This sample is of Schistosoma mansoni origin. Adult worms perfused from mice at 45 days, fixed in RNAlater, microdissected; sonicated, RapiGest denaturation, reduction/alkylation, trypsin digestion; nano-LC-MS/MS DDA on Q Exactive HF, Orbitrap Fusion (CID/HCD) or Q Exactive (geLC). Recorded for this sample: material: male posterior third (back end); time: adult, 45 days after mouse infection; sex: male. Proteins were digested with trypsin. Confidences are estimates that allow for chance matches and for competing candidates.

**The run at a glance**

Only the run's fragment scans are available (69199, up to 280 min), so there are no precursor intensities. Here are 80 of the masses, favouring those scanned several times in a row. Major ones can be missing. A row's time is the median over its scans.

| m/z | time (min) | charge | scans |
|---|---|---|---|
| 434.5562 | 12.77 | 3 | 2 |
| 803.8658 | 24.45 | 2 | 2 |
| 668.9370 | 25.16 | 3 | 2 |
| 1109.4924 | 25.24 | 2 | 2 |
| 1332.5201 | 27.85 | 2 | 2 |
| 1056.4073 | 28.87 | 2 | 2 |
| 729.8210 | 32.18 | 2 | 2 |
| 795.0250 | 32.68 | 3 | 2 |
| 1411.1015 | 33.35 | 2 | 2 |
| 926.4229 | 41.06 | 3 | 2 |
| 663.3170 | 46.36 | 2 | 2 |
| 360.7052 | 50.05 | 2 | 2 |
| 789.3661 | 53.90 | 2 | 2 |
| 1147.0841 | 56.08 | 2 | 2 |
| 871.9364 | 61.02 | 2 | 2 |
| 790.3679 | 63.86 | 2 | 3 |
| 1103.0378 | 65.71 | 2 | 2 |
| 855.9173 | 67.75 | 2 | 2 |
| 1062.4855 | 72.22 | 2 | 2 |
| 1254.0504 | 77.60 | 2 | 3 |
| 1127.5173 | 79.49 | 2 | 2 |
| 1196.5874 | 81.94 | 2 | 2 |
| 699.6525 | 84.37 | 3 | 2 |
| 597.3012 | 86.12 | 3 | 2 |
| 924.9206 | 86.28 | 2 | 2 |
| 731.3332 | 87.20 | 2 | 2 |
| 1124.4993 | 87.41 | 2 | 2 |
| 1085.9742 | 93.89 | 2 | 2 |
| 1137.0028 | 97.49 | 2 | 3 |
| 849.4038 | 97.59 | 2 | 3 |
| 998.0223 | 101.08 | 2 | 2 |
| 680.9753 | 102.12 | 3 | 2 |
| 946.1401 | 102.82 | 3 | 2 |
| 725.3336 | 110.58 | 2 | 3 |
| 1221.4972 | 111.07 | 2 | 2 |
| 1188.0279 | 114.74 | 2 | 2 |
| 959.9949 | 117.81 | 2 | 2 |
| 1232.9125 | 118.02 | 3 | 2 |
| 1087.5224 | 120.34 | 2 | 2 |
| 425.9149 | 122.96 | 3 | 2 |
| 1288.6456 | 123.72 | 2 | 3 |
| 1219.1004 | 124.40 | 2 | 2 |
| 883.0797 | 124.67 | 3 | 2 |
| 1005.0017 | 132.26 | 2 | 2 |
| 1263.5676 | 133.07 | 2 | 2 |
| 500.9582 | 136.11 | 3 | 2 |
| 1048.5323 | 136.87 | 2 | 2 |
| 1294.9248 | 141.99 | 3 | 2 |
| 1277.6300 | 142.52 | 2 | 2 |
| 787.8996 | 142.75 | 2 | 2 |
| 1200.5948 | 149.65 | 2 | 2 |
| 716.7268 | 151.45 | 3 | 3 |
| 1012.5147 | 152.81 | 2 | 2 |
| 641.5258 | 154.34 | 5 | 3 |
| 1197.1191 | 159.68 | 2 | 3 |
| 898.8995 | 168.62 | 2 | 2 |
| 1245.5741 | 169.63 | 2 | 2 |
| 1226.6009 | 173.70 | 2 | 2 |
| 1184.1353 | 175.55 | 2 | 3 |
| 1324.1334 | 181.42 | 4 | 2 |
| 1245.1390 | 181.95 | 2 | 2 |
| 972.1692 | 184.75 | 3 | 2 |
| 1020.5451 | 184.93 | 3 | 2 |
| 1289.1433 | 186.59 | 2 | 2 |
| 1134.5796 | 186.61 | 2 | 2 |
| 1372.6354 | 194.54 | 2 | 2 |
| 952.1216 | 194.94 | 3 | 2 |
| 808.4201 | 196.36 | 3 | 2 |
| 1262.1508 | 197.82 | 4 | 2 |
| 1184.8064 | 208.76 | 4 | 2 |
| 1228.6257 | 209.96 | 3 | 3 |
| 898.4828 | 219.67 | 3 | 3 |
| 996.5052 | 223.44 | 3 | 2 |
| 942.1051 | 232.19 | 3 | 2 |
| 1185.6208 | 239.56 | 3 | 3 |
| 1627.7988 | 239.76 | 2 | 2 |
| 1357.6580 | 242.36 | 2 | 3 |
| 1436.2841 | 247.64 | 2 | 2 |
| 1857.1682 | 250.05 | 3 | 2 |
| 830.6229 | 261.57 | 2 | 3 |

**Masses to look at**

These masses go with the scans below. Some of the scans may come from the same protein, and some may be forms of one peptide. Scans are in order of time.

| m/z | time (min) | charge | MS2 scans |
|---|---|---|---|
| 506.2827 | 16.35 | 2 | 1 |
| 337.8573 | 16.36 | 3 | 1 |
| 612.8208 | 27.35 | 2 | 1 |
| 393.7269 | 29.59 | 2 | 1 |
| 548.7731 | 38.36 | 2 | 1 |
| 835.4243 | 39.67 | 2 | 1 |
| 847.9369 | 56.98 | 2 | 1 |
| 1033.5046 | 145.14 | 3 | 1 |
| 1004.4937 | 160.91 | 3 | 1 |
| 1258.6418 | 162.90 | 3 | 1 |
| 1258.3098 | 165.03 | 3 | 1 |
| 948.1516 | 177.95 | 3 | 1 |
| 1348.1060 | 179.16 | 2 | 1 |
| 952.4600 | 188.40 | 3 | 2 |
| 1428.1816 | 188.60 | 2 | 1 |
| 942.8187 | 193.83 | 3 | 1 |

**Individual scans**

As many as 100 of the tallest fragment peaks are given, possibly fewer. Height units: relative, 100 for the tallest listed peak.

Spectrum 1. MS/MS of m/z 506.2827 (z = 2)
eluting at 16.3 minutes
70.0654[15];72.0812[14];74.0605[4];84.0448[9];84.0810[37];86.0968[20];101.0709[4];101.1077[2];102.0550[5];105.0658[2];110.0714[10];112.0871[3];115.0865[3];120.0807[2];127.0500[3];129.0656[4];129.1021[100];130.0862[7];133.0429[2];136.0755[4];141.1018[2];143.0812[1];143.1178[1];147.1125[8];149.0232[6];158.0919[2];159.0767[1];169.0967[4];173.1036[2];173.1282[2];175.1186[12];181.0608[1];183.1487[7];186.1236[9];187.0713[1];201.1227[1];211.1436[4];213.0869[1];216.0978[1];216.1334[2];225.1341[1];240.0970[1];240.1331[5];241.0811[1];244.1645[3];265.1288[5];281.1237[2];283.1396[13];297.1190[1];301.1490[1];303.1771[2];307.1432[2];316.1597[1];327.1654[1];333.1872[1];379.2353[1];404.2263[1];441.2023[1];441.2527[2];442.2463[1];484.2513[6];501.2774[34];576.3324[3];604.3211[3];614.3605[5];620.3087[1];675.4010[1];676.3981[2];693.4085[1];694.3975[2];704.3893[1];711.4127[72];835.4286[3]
Sequence: N(deam)GKPLPAASR, 0.95
From: Kettin/titin-related protein (A0A5K4F288)
Ion assignments:
70.0654,imm. P
84.0810,imm. K-NH3
86.0968,imm. L/I
101.1077,imm. K
112.0871,imm. R-NH3
158.0919,y1-NH3
175.1186,y1
240.1331,internal PAA
283.1396,b3-H2O
301.1490,b3
316.1597,y3-NH3
327.1654,internal PAAS
333.1872,y3
379.2353,internal PLPA
404.2263,y4
484.2513,y5-NH3
501.2774,y5
614.3605,y6
693.4085,y7-H2O
711.4127,y7

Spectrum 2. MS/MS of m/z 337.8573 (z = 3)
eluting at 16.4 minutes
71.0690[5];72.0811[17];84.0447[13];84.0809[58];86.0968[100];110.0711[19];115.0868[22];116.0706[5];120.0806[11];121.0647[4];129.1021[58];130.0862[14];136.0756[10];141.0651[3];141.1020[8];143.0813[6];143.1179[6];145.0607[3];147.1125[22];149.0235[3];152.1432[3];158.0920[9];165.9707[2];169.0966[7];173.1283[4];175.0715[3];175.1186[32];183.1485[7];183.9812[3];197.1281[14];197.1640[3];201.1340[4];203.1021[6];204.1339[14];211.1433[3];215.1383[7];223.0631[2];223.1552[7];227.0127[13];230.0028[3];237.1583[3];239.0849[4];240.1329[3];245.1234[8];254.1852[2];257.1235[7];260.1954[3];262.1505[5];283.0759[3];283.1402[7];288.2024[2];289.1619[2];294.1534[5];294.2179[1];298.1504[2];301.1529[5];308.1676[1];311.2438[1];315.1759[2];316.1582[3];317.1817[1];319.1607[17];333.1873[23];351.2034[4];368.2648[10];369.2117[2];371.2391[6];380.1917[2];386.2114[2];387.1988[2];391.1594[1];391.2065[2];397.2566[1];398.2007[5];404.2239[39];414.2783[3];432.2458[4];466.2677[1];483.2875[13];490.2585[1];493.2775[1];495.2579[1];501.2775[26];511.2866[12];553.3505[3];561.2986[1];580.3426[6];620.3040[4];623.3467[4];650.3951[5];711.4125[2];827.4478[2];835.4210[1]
The same neutral mass as scan 1, in a different charge state and at about the same time. Recurring here: that scan's b3, y1, y3, y4, y5 and y7.
Sequence: N(deam)GKPLPAASR, 0.99
From: Kettin/titin-related protein (A0A5K4F288)
Ion assignments:
84.0809,imm. K-NH3
86.0968,imm. L/I
145.0607,a2
158.0920,y1-NH3
175.1186,y1
240.1329,internal PAA
245.1234,y2-NH3
262.1505,y2
283.1402,b3-H2O
301.1529,b3
315.1759,y3-H2O
316.1582,y3-NH3
333.1873,y3
380.1917,b4-H2O
386.2114,y4-H2O
387.1988,y4-NH3
398.2007,b4
404.2239,y4
493.2775,b5-H2O
501.2775,y5
511.2866,b5
711.4125,y7

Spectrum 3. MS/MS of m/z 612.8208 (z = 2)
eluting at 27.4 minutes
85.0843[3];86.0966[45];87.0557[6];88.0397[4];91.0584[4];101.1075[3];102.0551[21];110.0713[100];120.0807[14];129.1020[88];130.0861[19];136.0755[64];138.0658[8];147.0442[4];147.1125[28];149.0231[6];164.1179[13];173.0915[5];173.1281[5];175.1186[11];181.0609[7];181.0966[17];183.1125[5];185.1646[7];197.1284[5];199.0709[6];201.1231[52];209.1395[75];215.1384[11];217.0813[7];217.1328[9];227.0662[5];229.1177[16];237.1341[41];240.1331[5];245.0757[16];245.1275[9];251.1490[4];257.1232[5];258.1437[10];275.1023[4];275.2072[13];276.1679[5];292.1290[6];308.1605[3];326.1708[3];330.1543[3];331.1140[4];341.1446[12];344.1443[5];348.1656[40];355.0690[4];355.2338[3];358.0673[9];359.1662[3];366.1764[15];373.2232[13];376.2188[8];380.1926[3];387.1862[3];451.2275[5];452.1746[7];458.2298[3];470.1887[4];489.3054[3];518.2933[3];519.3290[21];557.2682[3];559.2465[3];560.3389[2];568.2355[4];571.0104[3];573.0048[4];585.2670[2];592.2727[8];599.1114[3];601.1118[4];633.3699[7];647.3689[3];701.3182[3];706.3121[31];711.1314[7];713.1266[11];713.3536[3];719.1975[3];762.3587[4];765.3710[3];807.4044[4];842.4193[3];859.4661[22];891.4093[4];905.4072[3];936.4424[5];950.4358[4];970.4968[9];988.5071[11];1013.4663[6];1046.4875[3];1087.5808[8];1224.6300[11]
Sequence: HVEPENPFKK, 0.99
From: Kettin/titin-related protein (A0A5K4F288)
Ion assignments:
87.0557,imm. N
101.1075,imm. K
102.0551,imm. E
110.0713,imm. H
120.0807,imm. F
129.1020,y1-H2O
130.0861,y1-NH3
147.1125,y1
209.1395,a2
237.1341,b2
275.2072,y2
308.1605,internal VEP-H2O
326.1708,internal VEP
341.1446,internal PEN
348.1656,b3-H2O
366.1764,b3
373.2232,internal PFK
470.1887,internal EPEN
519.3290,y4
585.2670,internal PENPF
592.2727,b5
633.3699,y5
706.3121,b6
859.4661,y7
950.4358,b8
970.4968,y8-H2O
988.5071,y8
1087.5808,y9
1224.6300,p

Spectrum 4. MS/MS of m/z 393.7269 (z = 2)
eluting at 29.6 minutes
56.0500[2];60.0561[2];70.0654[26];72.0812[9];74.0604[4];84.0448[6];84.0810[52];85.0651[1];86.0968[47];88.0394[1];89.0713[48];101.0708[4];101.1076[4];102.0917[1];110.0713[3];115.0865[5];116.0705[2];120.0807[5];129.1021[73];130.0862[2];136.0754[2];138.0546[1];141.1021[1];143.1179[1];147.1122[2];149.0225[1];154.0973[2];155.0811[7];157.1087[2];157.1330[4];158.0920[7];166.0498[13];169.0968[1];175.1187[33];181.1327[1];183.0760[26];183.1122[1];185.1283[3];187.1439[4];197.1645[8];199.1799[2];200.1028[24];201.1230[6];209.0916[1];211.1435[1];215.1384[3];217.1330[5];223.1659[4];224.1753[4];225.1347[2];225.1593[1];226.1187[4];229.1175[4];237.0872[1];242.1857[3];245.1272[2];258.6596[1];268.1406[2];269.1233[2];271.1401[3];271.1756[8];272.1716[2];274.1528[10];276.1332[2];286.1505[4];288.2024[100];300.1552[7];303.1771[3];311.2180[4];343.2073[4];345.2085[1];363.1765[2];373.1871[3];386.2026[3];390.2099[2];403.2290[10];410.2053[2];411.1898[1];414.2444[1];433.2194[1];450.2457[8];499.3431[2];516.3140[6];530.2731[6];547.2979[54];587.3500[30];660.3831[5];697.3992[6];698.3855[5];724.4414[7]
Sequence: AQALDLR, 0.98
From: Kettin/titin-related protein (A0A5K4F288)
Ion assignments:
84.0448,imm. Q-NH3
86.0968,imm. L/I
88.0394,imm. D
101.0708,imm. Q
157.1087,y1-H2O
158.0920,y1-NH3
175.1187,y1
183.0760,b2-NH3
200.1028,b2
258.6596,y4^2
271.1401,b3
271.1756,y2-NH3
288.2024,y2
300.1552,internal ALD
386.2026,y3-NH3
403.2290,y3
516.3140,y4
587.3500,y5
697.3992,y6-H2O
698.3855,y6-NH3

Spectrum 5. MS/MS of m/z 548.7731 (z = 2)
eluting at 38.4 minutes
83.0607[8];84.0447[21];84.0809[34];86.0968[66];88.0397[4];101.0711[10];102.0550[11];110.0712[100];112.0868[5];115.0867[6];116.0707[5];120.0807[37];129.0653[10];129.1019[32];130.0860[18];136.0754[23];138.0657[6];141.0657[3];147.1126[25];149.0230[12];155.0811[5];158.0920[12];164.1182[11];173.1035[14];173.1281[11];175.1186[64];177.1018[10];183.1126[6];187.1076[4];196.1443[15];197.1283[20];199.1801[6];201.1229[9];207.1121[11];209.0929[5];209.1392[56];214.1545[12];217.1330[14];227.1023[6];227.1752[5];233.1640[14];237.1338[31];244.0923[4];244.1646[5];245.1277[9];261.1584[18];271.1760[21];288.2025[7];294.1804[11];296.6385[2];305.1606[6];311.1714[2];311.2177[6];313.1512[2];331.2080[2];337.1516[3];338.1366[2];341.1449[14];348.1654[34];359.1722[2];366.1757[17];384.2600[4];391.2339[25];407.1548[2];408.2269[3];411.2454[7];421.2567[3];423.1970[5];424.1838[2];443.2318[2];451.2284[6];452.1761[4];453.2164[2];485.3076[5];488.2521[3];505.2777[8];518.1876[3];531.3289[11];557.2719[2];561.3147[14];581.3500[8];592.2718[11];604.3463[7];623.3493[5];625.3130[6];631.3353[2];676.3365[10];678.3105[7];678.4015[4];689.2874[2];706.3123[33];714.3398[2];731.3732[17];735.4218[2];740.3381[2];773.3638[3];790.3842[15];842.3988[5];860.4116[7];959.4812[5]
Against scan 3, this peptide measures about 128.10 Da lighter. Shared peaks include scan 3's b2, b3, b5, b6 and y1. Moved by the same mass: scan 3's y4 to 391.2339 (y3 here), y5 to 505.2777 (y4 here), y7 to 731.3732 (y6 here), y8 to 860.4116 (y7 here), y9 to 959.4812 (y8 here).
Sequence: HVEPENPFK, 0.99
From: Kettin/titin-related protein (A0A5K4F288)
Ion assignments:
84.0447,imm. E-H2O
84.0809,imm. K-NH3
102.0550,imm. E
110.0712,imm. H
120.0807,imm. F
129.1019,y1-H2O
130.0860,y1-NH3
147.1126,y1
209.1392,a2
237.1338,b2
294.1804,y2
296.6385,b5^2
341.1449,internal PEN
348.1654,b3-H2O
359.1722,internal NPF
366.1757,b3
391.2339,y3
488.2521,y4-NH3
505.2777,y4
592.2718,b5
689.2874,b6-NH3
706.3123,b6
714.3398,y6-NH3
731.3732,y6
842.3988,y7-H2O
860.4116,y7
959.4812,y8

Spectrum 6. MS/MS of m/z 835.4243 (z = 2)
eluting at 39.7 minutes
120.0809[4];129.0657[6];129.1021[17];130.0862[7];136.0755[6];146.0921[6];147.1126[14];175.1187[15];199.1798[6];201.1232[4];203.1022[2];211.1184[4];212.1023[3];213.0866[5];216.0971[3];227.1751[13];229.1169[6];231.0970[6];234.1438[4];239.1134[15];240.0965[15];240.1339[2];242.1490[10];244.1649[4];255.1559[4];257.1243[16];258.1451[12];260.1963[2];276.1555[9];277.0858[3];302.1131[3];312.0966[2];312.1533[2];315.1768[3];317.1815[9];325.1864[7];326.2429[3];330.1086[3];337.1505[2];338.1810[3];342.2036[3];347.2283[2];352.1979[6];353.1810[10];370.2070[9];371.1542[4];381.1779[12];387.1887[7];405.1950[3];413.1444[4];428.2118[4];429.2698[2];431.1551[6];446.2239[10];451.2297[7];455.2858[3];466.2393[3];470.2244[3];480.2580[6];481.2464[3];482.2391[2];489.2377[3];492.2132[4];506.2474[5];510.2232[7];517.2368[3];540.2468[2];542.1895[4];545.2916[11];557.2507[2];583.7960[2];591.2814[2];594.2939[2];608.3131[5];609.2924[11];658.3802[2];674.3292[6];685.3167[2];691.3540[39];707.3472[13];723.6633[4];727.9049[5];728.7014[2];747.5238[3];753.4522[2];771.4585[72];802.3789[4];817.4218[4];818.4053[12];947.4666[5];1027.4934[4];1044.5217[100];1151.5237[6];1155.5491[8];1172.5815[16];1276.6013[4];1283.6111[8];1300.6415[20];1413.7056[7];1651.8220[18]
Sequence: QQIQQPQQPQQYR, 0.99
From: Kettin/titin-related protein (A0A5K4F288)
Ion assignments:
136.0755,imm. Y
175.1187,y1
239.1134,b2-H2O
240.0965,b2-NH3
242.1490,internal QI
257.1243,b2
338.1810,y2
352.1979,b3-H2O
353.1810,b3-NH3
370.2070,b3
451.2297,internal PQQP
466.2393,y3
480.2580,b4-H2O
517.2368,internal PQQY
594.2939,y4
608.3131,b5-H2O
609.2924,b5-NH3
674.3292,y5-NH3
691.3540,y5
707.3472,internal PQQPQQ
802.3789,y6-NH3
947.4666,y7
1027.4934,y8-NH3
1044.5217,y8
1155.5491,y9-NH3
1172.5815,y9
1283.6111,y10-NH3
1300.6415,y10
1413.7056,y11

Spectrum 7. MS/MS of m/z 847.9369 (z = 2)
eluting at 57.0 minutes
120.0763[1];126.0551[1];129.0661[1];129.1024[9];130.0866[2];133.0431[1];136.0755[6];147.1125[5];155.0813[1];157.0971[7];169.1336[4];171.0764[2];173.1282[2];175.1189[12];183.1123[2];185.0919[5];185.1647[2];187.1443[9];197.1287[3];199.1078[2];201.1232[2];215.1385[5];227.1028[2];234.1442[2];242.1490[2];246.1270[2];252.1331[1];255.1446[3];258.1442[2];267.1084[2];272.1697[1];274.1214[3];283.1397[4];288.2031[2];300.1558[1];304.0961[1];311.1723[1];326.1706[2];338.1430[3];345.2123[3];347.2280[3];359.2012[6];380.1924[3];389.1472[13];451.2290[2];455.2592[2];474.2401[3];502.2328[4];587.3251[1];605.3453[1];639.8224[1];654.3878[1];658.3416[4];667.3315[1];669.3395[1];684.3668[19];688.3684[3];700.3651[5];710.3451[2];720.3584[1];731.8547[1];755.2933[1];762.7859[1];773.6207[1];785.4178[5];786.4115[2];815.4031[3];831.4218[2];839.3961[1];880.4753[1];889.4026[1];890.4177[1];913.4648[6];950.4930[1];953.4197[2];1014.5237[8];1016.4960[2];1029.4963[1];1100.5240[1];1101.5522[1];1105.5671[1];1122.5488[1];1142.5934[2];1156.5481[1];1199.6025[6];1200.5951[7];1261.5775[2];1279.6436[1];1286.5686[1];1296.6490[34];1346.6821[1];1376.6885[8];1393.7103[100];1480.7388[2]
Sequence: TISPPGQTQTPVESPR, 0.99
From: Kettin/titin-related protein (A0A5K4F288)
Ion assignments:
155.0813,internal PG
157.0971,internal SP-CO
173.1282,internal IS-CO
175.1189,y1
183.1123,internal IS-H2O
185.0919,internal SP
187.1443,a2
197.1287,b2-H2O
199.1078,internal TP
201.1232,internal IS
215.1385,b2
252.1331,internal PPG
255.1446,y2-NH3
272.1697,y2
283.1397,internal PGQ
326.1706,internal PVE
359.2012,y3
380.1924,internal PPGQ
587.3251,y5
639.8224,y12-H2O^2
667.3315,y6-NH3
684.3668,y6
731.8547,y14-H2O^2
785.4178,y7
913.4648,y8
1014.5237,y9
1142.5934,y10
1199.6025,y11
1279.6436,y12-NH3
1296.6490,y12
1376.6885,y13-NH3
1393.7103,y13
1480.7388,y14

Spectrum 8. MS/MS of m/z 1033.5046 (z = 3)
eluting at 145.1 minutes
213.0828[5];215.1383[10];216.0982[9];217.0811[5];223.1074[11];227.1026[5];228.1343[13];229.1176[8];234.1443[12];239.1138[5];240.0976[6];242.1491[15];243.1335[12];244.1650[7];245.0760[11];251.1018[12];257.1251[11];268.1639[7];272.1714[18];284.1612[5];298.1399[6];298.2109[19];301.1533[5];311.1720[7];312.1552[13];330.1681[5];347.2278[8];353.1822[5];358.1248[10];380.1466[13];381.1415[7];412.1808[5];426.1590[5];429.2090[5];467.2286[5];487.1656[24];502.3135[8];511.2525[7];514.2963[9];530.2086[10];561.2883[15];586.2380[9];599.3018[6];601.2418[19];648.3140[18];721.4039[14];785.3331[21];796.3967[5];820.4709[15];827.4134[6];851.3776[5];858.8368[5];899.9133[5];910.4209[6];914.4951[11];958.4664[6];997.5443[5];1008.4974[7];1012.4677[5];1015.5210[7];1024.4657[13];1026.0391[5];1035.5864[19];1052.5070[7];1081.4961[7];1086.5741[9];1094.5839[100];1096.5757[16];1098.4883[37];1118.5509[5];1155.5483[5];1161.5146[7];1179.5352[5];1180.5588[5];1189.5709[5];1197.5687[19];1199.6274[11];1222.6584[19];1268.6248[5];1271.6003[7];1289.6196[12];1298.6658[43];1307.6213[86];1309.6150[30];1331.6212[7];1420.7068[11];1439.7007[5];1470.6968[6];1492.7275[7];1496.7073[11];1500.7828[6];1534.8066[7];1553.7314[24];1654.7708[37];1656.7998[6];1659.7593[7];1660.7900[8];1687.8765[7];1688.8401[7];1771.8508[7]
Sequence: NAAGQVQSNVVELQC(cam)N(deam)ADEHIVTSSVLSK, 0.50; else NAAGQ(deam)VQSNVVELQC(cam)NADEHIVTSSVLSK, 0.15; else NAAGQVQSN(deam)VVELQC(cam)NADEHIVTSSVLSK, 0.05
From: Kettin/titin-related protein (A0A5K4F288), if the peptide is right
Ion assignments, taking the likeliest candidate:
215.1383,y4-NH3^2
234.1443,y2
239.1138,b3-H2O
240.0976,b3-NH3
257.1251,b3
347.2278,y3
721.4039,y7
820.4709,y8
1180.5588,b12-NH3
1189.5709,b22^2
1197.5687,b12
1420.7068,b14-H2O
1492.7275,y28^2
1500.7828,y14
1660.7900,y15
1771.8508,y16-NH3

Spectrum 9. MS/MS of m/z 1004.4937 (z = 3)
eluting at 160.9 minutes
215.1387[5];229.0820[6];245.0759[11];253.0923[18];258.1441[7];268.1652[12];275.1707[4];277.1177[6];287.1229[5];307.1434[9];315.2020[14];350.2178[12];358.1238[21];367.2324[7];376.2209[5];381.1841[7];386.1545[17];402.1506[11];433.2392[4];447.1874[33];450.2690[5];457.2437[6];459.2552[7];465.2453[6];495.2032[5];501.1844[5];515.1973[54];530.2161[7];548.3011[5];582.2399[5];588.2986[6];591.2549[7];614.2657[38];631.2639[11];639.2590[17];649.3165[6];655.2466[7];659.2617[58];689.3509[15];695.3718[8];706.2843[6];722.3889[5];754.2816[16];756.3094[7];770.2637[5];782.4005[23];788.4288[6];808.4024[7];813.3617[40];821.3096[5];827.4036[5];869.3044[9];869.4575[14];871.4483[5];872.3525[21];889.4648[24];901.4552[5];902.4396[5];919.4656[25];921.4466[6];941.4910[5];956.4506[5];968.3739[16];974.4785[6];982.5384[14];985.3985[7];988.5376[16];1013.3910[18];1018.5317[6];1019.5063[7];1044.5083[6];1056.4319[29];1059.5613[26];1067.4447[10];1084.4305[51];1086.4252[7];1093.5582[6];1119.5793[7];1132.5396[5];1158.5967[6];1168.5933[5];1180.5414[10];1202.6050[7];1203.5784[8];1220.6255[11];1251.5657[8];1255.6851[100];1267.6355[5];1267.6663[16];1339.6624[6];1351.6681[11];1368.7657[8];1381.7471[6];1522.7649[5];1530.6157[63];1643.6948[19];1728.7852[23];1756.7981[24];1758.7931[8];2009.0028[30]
Sequence: RDEEEPPC(cam)APSFDILPVAVTVTEGSPAK, 0.99
From: Kettin/titin-related protein (A0A5K4F288)
Ion assignments:
245.0759,internal DE
268.1652,internal PVA
315.2020,y3
367.2324,internal PVAV
447.1874,internal PSFD
459.2552,y5
530.2161,b4
582.2399,b10-H2O^2
588.2986,y6
591.2549,b10^2
631.2639,a5
659.2617,b5
689.3509,y7
756.3094,b6
788.4288,y8
813.3617,b14-H2O^2
871.4483,y9-H2O
889.4648,y9
985.3985,a8
988.5376,y10
1013.3910,b8
1059.5613,y11
1084.4305,b9
1119.5793,y22-H2O^2
1168.5933,y23-NH3^2
1203.5784,b22-H2O^2
1255.6851,y13
1368.7657,y14
1530.6157,b13
1643.6948,b14
1728.7852,a15
1756.7981,b15

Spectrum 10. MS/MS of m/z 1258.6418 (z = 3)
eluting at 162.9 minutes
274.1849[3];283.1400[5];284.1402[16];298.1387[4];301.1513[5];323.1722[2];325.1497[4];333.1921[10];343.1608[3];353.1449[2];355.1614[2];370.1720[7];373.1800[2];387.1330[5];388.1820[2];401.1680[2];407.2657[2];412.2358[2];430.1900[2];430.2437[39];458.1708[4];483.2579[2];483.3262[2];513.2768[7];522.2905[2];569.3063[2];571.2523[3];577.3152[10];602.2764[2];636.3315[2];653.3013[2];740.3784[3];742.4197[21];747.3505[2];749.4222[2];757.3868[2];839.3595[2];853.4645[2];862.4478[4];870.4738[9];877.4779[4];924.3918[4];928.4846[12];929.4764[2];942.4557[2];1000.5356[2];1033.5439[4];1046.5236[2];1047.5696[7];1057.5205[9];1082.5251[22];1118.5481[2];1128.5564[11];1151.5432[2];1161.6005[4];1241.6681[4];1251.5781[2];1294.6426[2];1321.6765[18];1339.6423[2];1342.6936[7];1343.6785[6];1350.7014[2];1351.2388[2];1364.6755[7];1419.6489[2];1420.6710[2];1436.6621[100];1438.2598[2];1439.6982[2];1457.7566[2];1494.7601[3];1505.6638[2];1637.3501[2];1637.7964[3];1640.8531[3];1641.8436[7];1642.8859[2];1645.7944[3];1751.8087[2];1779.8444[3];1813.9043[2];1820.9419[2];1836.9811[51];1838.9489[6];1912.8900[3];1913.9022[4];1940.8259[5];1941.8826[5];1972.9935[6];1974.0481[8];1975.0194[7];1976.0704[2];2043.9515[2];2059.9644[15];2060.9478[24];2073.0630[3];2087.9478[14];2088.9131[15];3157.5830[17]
Sequence: NSVSIDGIDSSGPPQFVVHPVGQLTIAEGEPANITAR selected as M+1, 0.60; else NSVSIDGIDSSGPPQ(deam)FVVHPVGQLTIAEGEPANITAR, 0.20
From: Kettin/titin-related protein (A0A5K4F288), if the peptide is right
Ion assignments, taking the likeliest candidate:
283.1400,b3-H2O
298.1387,internal EPA
301.1513,b3
323.1722,internal PPQ
355.1614,internal GEPA
370.1720,b4-H2O
388.1820,b4
401.1680,internal DGID
483.2579,b5-H2O
569.3063,internal PPQFV
742.4197,y7
853.4645,y8-H2O
870.4738,y17^2
928.4846,y9
1057.5205,y10
1128.5564,y11
1241.6681,y12
1342.6936,y13
1436.6621,b15-H2O
1640.8531,y16
1641.8436,y16 iso1
1820.9419,y36-H2O^2
1836.9811,y18
1974.0481,y19
3157.5830,y31

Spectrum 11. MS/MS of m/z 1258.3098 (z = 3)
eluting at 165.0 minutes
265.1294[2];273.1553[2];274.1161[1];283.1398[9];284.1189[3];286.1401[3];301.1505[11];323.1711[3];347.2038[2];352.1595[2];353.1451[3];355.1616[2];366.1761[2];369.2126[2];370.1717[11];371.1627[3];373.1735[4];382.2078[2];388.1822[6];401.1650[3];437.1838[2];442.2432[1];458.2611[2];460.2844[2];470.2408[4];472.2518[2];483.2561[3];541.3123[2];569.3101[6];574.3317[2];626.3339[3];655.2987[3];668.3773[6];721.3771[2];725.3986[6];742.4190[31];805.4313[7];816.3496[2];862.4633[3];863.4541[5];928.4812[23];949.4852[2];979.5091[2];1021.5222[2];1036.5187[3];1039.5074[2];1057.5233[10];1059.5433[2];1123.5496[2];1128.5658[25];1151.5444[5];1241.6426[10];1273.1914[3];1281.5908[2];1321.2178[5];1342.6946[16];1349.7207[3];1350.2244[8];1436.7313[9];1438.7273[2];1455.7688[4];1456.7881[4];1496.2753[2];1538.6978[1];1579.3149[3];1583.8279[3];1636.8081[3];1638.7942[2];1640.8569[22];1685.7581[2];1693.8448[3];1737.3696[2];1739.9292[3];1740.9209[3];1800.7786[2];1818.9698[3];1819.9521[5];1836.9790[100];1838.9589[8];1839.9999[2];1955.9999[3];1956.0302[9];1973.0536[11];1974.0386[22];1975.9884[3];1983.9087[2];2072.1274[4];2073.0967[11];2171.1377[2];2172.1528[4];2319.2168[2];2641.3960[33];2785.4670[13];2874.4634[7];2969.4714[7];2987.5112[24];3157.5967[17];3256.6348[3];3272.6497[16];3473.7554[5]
Sequence: NSVSIDGIDSSGPPQFVVHPVGQLTIAEGEPANITAR, 0.99
From: Kettin/titin-related protein (A0A5K4F288)
Ion assignments:
273.1553,a3
283.1398,b3-H2O
284.1189,b3-NH3
286.1401,internal IDG
301.1505,b3
323.1711,internal PPQ
347.2038,y3
355.1616,internal GEPA
370.1717,b4-H2O
371.1627,b4-NH3
373.1735,internal SIDG
382.2078,internal PVGQ
388.1822,b4
401.1650,internal DGID
460.2844,y4
470.2408,internal PPQF
472.2518,internal PQFV
483.2561,b5-H2O
569.3101,internal PPQFV
574.3317,y5
655.2987,b7-H2O
668.3773,internal PPQFVV
725.3986,y7-NH3
742.4190,y7
928.4812,y9
1039.5074,y10-H2O
1057.5233,y10
1128.5658,y11
1241.6426,y12
1321.2178,y25^2
1342.6946,y13
1349.7207,y26^2
1350.2244,y26^2 iso1
1436.7313,y28^2
1438.7273,y14-NH3
1455.7688,y14
1579.3149,y31^2
1583.8279,y15
1636.8081,y32^2
1640.8569,y16
1739.9292,y17
1740.9209,y17 iso1
1818.9698,y18-H2O
1819.9521,y18-NH3
1836.9790,y18
1956.0302,y19-H2O
1974.0386,y19
2073.0967,y20
2172.1528,y21
2319.2168,y22
2641.3960,y25
2785.4670,y27
2969.4714,y29-H2O
2987.5112,y29
3157.5967,y31
3272.6497,y32

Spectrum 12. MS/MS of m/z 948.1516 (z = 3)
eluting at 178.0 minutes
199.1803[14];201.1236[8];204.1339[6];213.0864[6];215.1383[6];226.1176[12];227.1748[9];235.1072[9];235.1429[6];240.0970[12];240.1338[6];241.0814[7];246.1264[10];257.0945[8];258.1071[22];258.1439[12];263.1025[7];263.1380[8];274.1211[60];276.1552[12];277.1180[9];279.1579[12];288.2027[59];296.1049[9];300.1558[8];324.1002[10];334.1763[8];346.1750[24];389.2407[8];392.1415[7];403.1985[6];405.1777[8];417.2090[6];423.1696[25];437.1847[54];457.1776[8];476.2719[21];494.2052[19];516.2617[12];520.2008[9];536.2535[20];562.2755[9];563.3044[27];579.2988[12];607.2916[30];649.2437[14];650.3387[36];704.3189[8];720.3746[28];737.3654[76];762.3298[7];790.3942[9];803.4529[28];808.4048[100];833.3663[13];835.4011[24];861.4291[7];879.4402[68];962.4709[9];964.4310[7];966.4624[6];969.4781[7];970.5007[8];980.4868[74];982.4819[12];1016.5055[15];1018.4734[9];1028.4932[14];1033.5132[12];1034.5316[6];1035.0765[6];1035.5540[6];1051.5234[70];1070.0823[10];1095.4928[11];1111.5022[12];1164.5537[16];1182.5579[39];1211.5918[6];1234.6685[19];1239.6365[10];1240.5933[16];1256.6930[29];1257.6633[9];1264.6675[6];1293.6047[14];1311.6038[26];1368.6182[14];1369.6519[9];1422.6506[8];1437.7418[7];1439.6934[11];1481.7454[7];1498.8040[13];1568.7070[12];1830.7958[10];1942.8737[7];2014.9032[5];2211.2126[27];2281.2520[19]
Sequence: NNM(ox)GEAAAETILIIEPQLDFRPDLR, 0.90
From: Kettin/titin-related protein (A0A5K4F288)
Ion assignments:
288.2027,y2
803.4529,y6
1070.0823,y18^2
1239.6365,y10-NH3
1498.8040,y12
2281.2520,y20

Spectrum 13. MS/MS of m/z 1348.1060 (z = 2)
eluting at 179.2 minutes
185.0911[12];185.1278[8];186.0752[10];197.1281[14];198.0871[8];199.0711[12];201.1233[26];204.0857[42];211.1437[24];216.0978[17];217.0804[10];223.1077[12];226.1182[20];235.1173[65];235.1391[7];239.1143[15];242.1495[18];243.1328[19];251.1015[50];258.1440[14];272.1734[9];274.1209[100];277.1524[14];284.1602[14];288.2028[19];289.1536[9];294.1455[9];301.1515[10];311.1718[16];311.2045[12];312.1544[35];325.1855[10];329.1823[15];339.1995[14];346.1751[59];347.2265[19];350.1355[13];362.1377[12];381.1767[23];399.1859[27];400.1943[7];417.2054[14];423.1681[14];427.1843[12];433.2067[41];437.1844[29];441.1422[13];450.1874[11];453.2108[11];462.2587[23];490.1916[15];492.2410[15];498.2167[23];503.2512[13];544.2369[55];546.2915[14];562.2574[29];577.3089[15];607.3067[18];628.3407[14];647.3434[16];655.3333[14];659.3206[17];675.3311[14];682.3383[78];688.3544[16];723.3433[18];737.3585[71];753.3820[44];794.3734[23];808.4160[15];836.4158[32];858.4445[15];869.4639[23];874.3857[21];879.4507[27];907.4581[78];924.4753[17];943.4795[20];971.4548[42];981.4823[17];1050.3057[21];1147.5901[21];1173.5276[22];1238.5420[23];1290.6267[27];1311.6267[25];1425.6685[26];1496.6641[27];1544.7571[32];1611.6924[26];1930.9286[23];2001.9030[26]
Sequence: ESISYLQSLDAWESDAM(ox)AGYDTVK, 0.90
From: Kettin/titin-related protein (A0A5K4F288)
Ion assignments:
199.0711,b2-H2O
217.0804,b2
312.1544,b3-H2O
347.2265,y3
399.1859,b4-H2O
417.2054,b4
462.2587,y4
562.2574,b5-H2O
607.3067,y5-H2O
675.3311,b6-H2O
682.3383,y6
753.3820,y7
836.4158,y8-CH4SO
907.4581,y9-CH4SO
971.4548,y9
1173.5276,y11

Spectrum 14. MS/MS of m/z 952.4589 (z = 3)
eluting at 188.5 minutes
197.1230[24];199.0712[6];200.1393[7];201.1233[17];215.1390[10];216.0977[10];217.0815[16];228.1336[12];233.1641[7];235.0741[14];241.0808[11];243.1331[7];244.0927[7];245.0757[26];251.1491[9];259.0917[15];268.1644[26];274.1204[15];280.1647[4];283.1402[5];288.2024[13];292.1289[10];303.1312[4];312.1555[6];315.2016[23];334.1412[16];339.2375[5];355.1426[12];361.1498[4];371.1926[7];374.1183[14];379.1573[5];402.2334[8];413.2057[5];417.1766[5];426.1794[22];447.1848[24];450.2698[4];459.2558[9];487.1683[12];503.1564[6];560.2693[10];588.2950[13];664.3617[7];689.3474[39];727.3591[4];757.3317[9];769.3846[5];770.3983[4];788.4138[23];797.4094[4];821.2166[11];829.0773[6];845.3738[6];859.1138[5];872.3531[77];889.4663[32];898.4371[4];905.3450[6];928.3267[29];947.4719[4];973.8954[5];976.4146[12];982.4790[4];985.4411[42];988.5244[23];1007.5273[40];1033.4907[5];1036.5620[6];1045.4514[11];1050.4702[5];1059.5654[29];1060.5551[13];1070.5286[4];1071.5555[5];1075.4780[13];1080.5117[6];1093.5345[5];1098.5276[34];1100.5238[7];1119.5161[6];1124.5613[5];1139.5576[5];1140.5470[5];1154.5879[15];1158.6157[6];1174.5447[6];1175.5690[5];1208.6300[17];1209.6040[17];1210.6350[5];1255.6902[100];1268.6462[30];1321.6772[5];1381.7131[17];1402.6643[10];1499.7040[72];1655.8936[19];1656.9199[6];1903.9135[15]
Against scan 9, this peptide measures about 156.10 Da lighter. Shared peaks include scan 9's y5, y6, y7, y8, y9, y10, y11 and y13. Shifted by that mass: scan 9's b4 to 374.1183 (b3 here), b5 to 503.1564 (b4 here), b9 to 928.3267 (b8 here).
Sequence: DEEEPPC(cam)APSFDILPVAVTVTEGSPAK, 0.99
From: Kettin/titin-related protein (A0A5K4F288)
Ion assignments:
200.1393,y2-H2O
201.1233,y2-NH3
217.0815,a2
245.0757,b2
268.1644,internal PVA
315.2016,y3
355.1426,internal PPC(cam)
374.1183,b3
402.2334,y4
426.1794,internal PPC(cam)A
447.1848,internal PSFD
459.2558,y5
503.1564,b4
560.2693,internal PSFDI
588.2950,y6
689.3474,y7
770.3983,y8-H2O
788.4138,y8
889.4663,y9
928.3267,b8
988.5244,y10
1059.5654,y11
1071.5555,y21-NH3^2
1158.6157,y12
1255.6902,y13

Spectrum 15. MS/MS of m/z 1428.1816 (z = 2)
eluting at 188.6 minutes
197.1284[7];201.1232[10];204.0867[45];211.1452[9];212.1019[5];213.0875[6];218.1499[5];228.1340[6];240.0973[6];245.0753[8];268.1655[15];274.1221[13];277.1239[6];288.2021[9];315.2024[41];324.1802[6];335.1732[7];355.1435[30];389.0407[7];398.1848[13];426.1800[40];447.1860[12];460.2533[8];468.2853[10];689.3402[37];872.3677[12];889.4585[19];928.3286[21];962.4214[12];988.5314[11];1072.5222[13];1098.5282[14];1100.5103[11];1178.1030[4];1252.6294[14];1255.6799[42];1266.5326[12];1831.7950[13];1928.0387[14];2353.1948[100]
Same neutral mass as scan 14, at another charge and at about the same time. The peaks in common include that scan's b2, b8, y3, y7, y9, y10 and y13.
Sequence: DEEEPPC(cam)APSFDILPVAVTVTEGSPAK, 0.90
From: Kettin/titin-related protein (A0A5K4F288)
Ion assignments:
197.1284,internal PV
201.1232,y2-NH3
211.1452,internal LP
218.1499,y2
245.0753,b2
268.1655,internal PVA
315.2024,y3
355.1435,internal PPC(cam)
426.1800,internal PPC(cam)A
447.1860,internal PSFD
689.3402,y7
889.4585,y9
928.3286,b8
988.5314,y10
1255.6799,y13
1928.0387,y19
2353.1948,y23

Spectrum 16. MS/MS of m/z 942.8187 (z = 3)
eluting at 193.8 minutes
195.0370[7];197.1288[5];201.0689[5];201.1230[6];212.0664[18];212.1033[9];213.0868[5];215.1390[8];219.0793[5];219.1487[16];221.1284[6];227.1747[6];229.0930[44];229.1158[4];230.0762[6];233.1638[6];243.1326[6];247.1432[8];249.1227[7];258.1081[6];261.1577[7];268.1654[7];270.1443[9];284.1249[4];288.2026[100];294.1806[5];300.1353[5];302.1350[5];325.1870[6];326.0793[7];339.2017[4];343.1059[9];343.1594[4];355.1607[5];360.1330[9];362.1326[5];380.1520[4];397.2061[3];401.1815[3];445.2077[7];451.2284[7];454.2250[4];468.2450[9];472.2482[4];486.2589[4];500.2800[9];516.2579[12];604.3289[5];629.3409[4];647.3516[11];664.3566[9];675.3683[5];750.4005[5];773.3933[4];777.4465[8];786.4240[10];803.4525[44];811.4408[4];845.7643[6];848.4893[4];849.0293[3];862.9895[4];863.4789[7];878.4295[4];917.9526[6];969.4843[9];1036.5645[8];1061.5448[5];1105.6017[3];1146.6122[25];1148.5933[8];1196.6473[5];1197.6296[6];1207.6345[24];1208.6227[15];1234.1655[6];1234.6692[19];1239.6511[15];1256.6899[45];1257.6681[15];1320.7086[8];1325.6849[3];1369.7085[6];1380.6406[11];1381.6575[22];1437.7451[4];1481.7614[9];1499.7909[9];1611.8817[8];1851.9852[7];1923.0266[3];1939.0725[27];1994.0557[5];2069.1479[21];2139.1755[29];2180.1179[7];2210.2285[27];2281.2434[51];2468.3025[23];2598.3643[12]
Against scan 12, the neutral mass is about 16.00 Da lighter. The peaks in common include scan 12's y2, y6 and y20.
Sequence: NNMGEAAAETILIIEPQLDFRPDLR, 0.99
From: Kettin/titin-related protein (A0A5K4F288)
Ion assignments:
197.1288,internal TI-H2O
201.1230,internal LD-CO
212.0664,b2-NH3
213.0868,internal PD
215.1390,internal TI
227.1747,internal IL
229.0930,b2
229.1158,internal LD
243.1326,internal IE
258.1081,internal GEA
284.1249,internal AET-H2O
288.2026,y2
302.1350,internal AET
339.2017,internal PQL
343.1059,b3-NH3
343.1594,internal EAAA
355.1607,internal EPQ
360.1330,b3
451.2284,y7-NH3^2
468.2450,internal IEPQ
500.2800,y4
516.2579,internal DFRP
786.4240,y6-NH3
803.4525,y6
862.9895,y14^2
1105.6017,y19^2
1196.6473,y21-H2O^2
1234.1655,y22^2
1239.6511,y10-NH3
1256.6899,y10
1481.7614,y12-NH3
1611.8817,y13
1939.0725,y16
2139.1755,y18
2210.2285,y19
2281.2434,y20
2598.3643,y23

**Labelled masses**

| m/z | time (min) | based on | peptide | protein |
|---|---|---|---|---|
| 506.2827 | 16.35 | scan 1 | N(deam)GKPLPAASR | Kettin/titin-related protein (A0A5K4F288) |
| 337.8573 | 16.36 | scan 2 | N(deam)GKPLPAASR | Kettin/titin-related protein (A0A5K4F288) |
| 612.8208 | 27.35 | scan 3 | HVEPENPFKK | Kettin/titin-related protein (A0A5K4F288) |
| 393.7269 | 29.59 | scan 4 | AQALDLR | Kettin/titin-related protein (A0A5K4F288) |
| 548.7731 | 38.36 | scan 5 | HVEPENPFK | Kettin/titin-related protein (A0A5K4F288) |
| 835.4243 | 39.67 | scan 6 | QQIQQPQQPQQYR | Kettin/titin-related protein (A0A5K4F288) |
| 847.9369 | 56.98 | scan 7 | TISPPGQTQTPVESPR | Kettin/titin-related protein (A0A5K4F288) |
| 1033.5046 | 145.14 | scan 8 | NAAGQVQSNVVELQC(cam)N(deam)ADEHIVTSSVLSK (only a guess) | Kettin/titin-related protein (A0A5K4F288), if the peptide is right |
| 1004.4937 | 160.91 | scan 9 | RDEEEPPC(cam)APSFDILPVAVTVTEGSPAK | Kettin/titin-related protein (A0A5K4F288) |
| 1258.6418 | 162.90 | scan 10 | NSVSIDGIDSSGPPQFVVHPVGQLTIAEGEPANITAR selected as M+1 (uncertain) | Kettin/titin-related protein (A0A5K4F288), if the peptide is right |
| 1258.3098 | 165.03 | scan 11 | NSVSIDGIDSSGPPQFVVHPVGQLTIAEGEPANITAR | Kettin/titin-related protein (A0A5K4F288) |
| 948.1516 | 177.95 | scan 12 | NNM(ox)GEAAAETILIIEPQLDFRPDLR | Kettin/titin-related protein (A0A5K4F288) |
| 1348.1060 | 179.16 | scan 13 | ESISYLQSLDAWESDAM(ox)AGYDTVK | Kettin/titin-related protein (A0A5K4F288) |
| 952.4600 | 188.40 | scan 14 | DEEEPPC(cam)APSFDILPVAVTVTEGSPAK | Kettin/titin-related protein (A0A5K4F288) |
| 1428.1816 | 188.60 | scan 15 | DEEEPPC(cam)APSFDILPVAVTVTEGSPAK | Kettin/titin-related protein (A0A5K4F288) |
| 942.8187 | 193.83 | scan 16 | NNMGEAAAETILIIEPQLDFRPDLR | Kettin/titin-related protein (A0A5K4F288) |

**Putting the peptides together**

- Scans 1, 2, 3, 4, 5, 6, 7, 9, 11, 12, 13, 14, 15 and 16: 11 peptides of Kettin/titin-related protein (A0A5K4F288). These scans cover residues 121-133, 402-438, 454-463, 665-716, 777-811, 833-839 and 979-994 of its 1064 residues. Scans 8 and 10 may belong here too.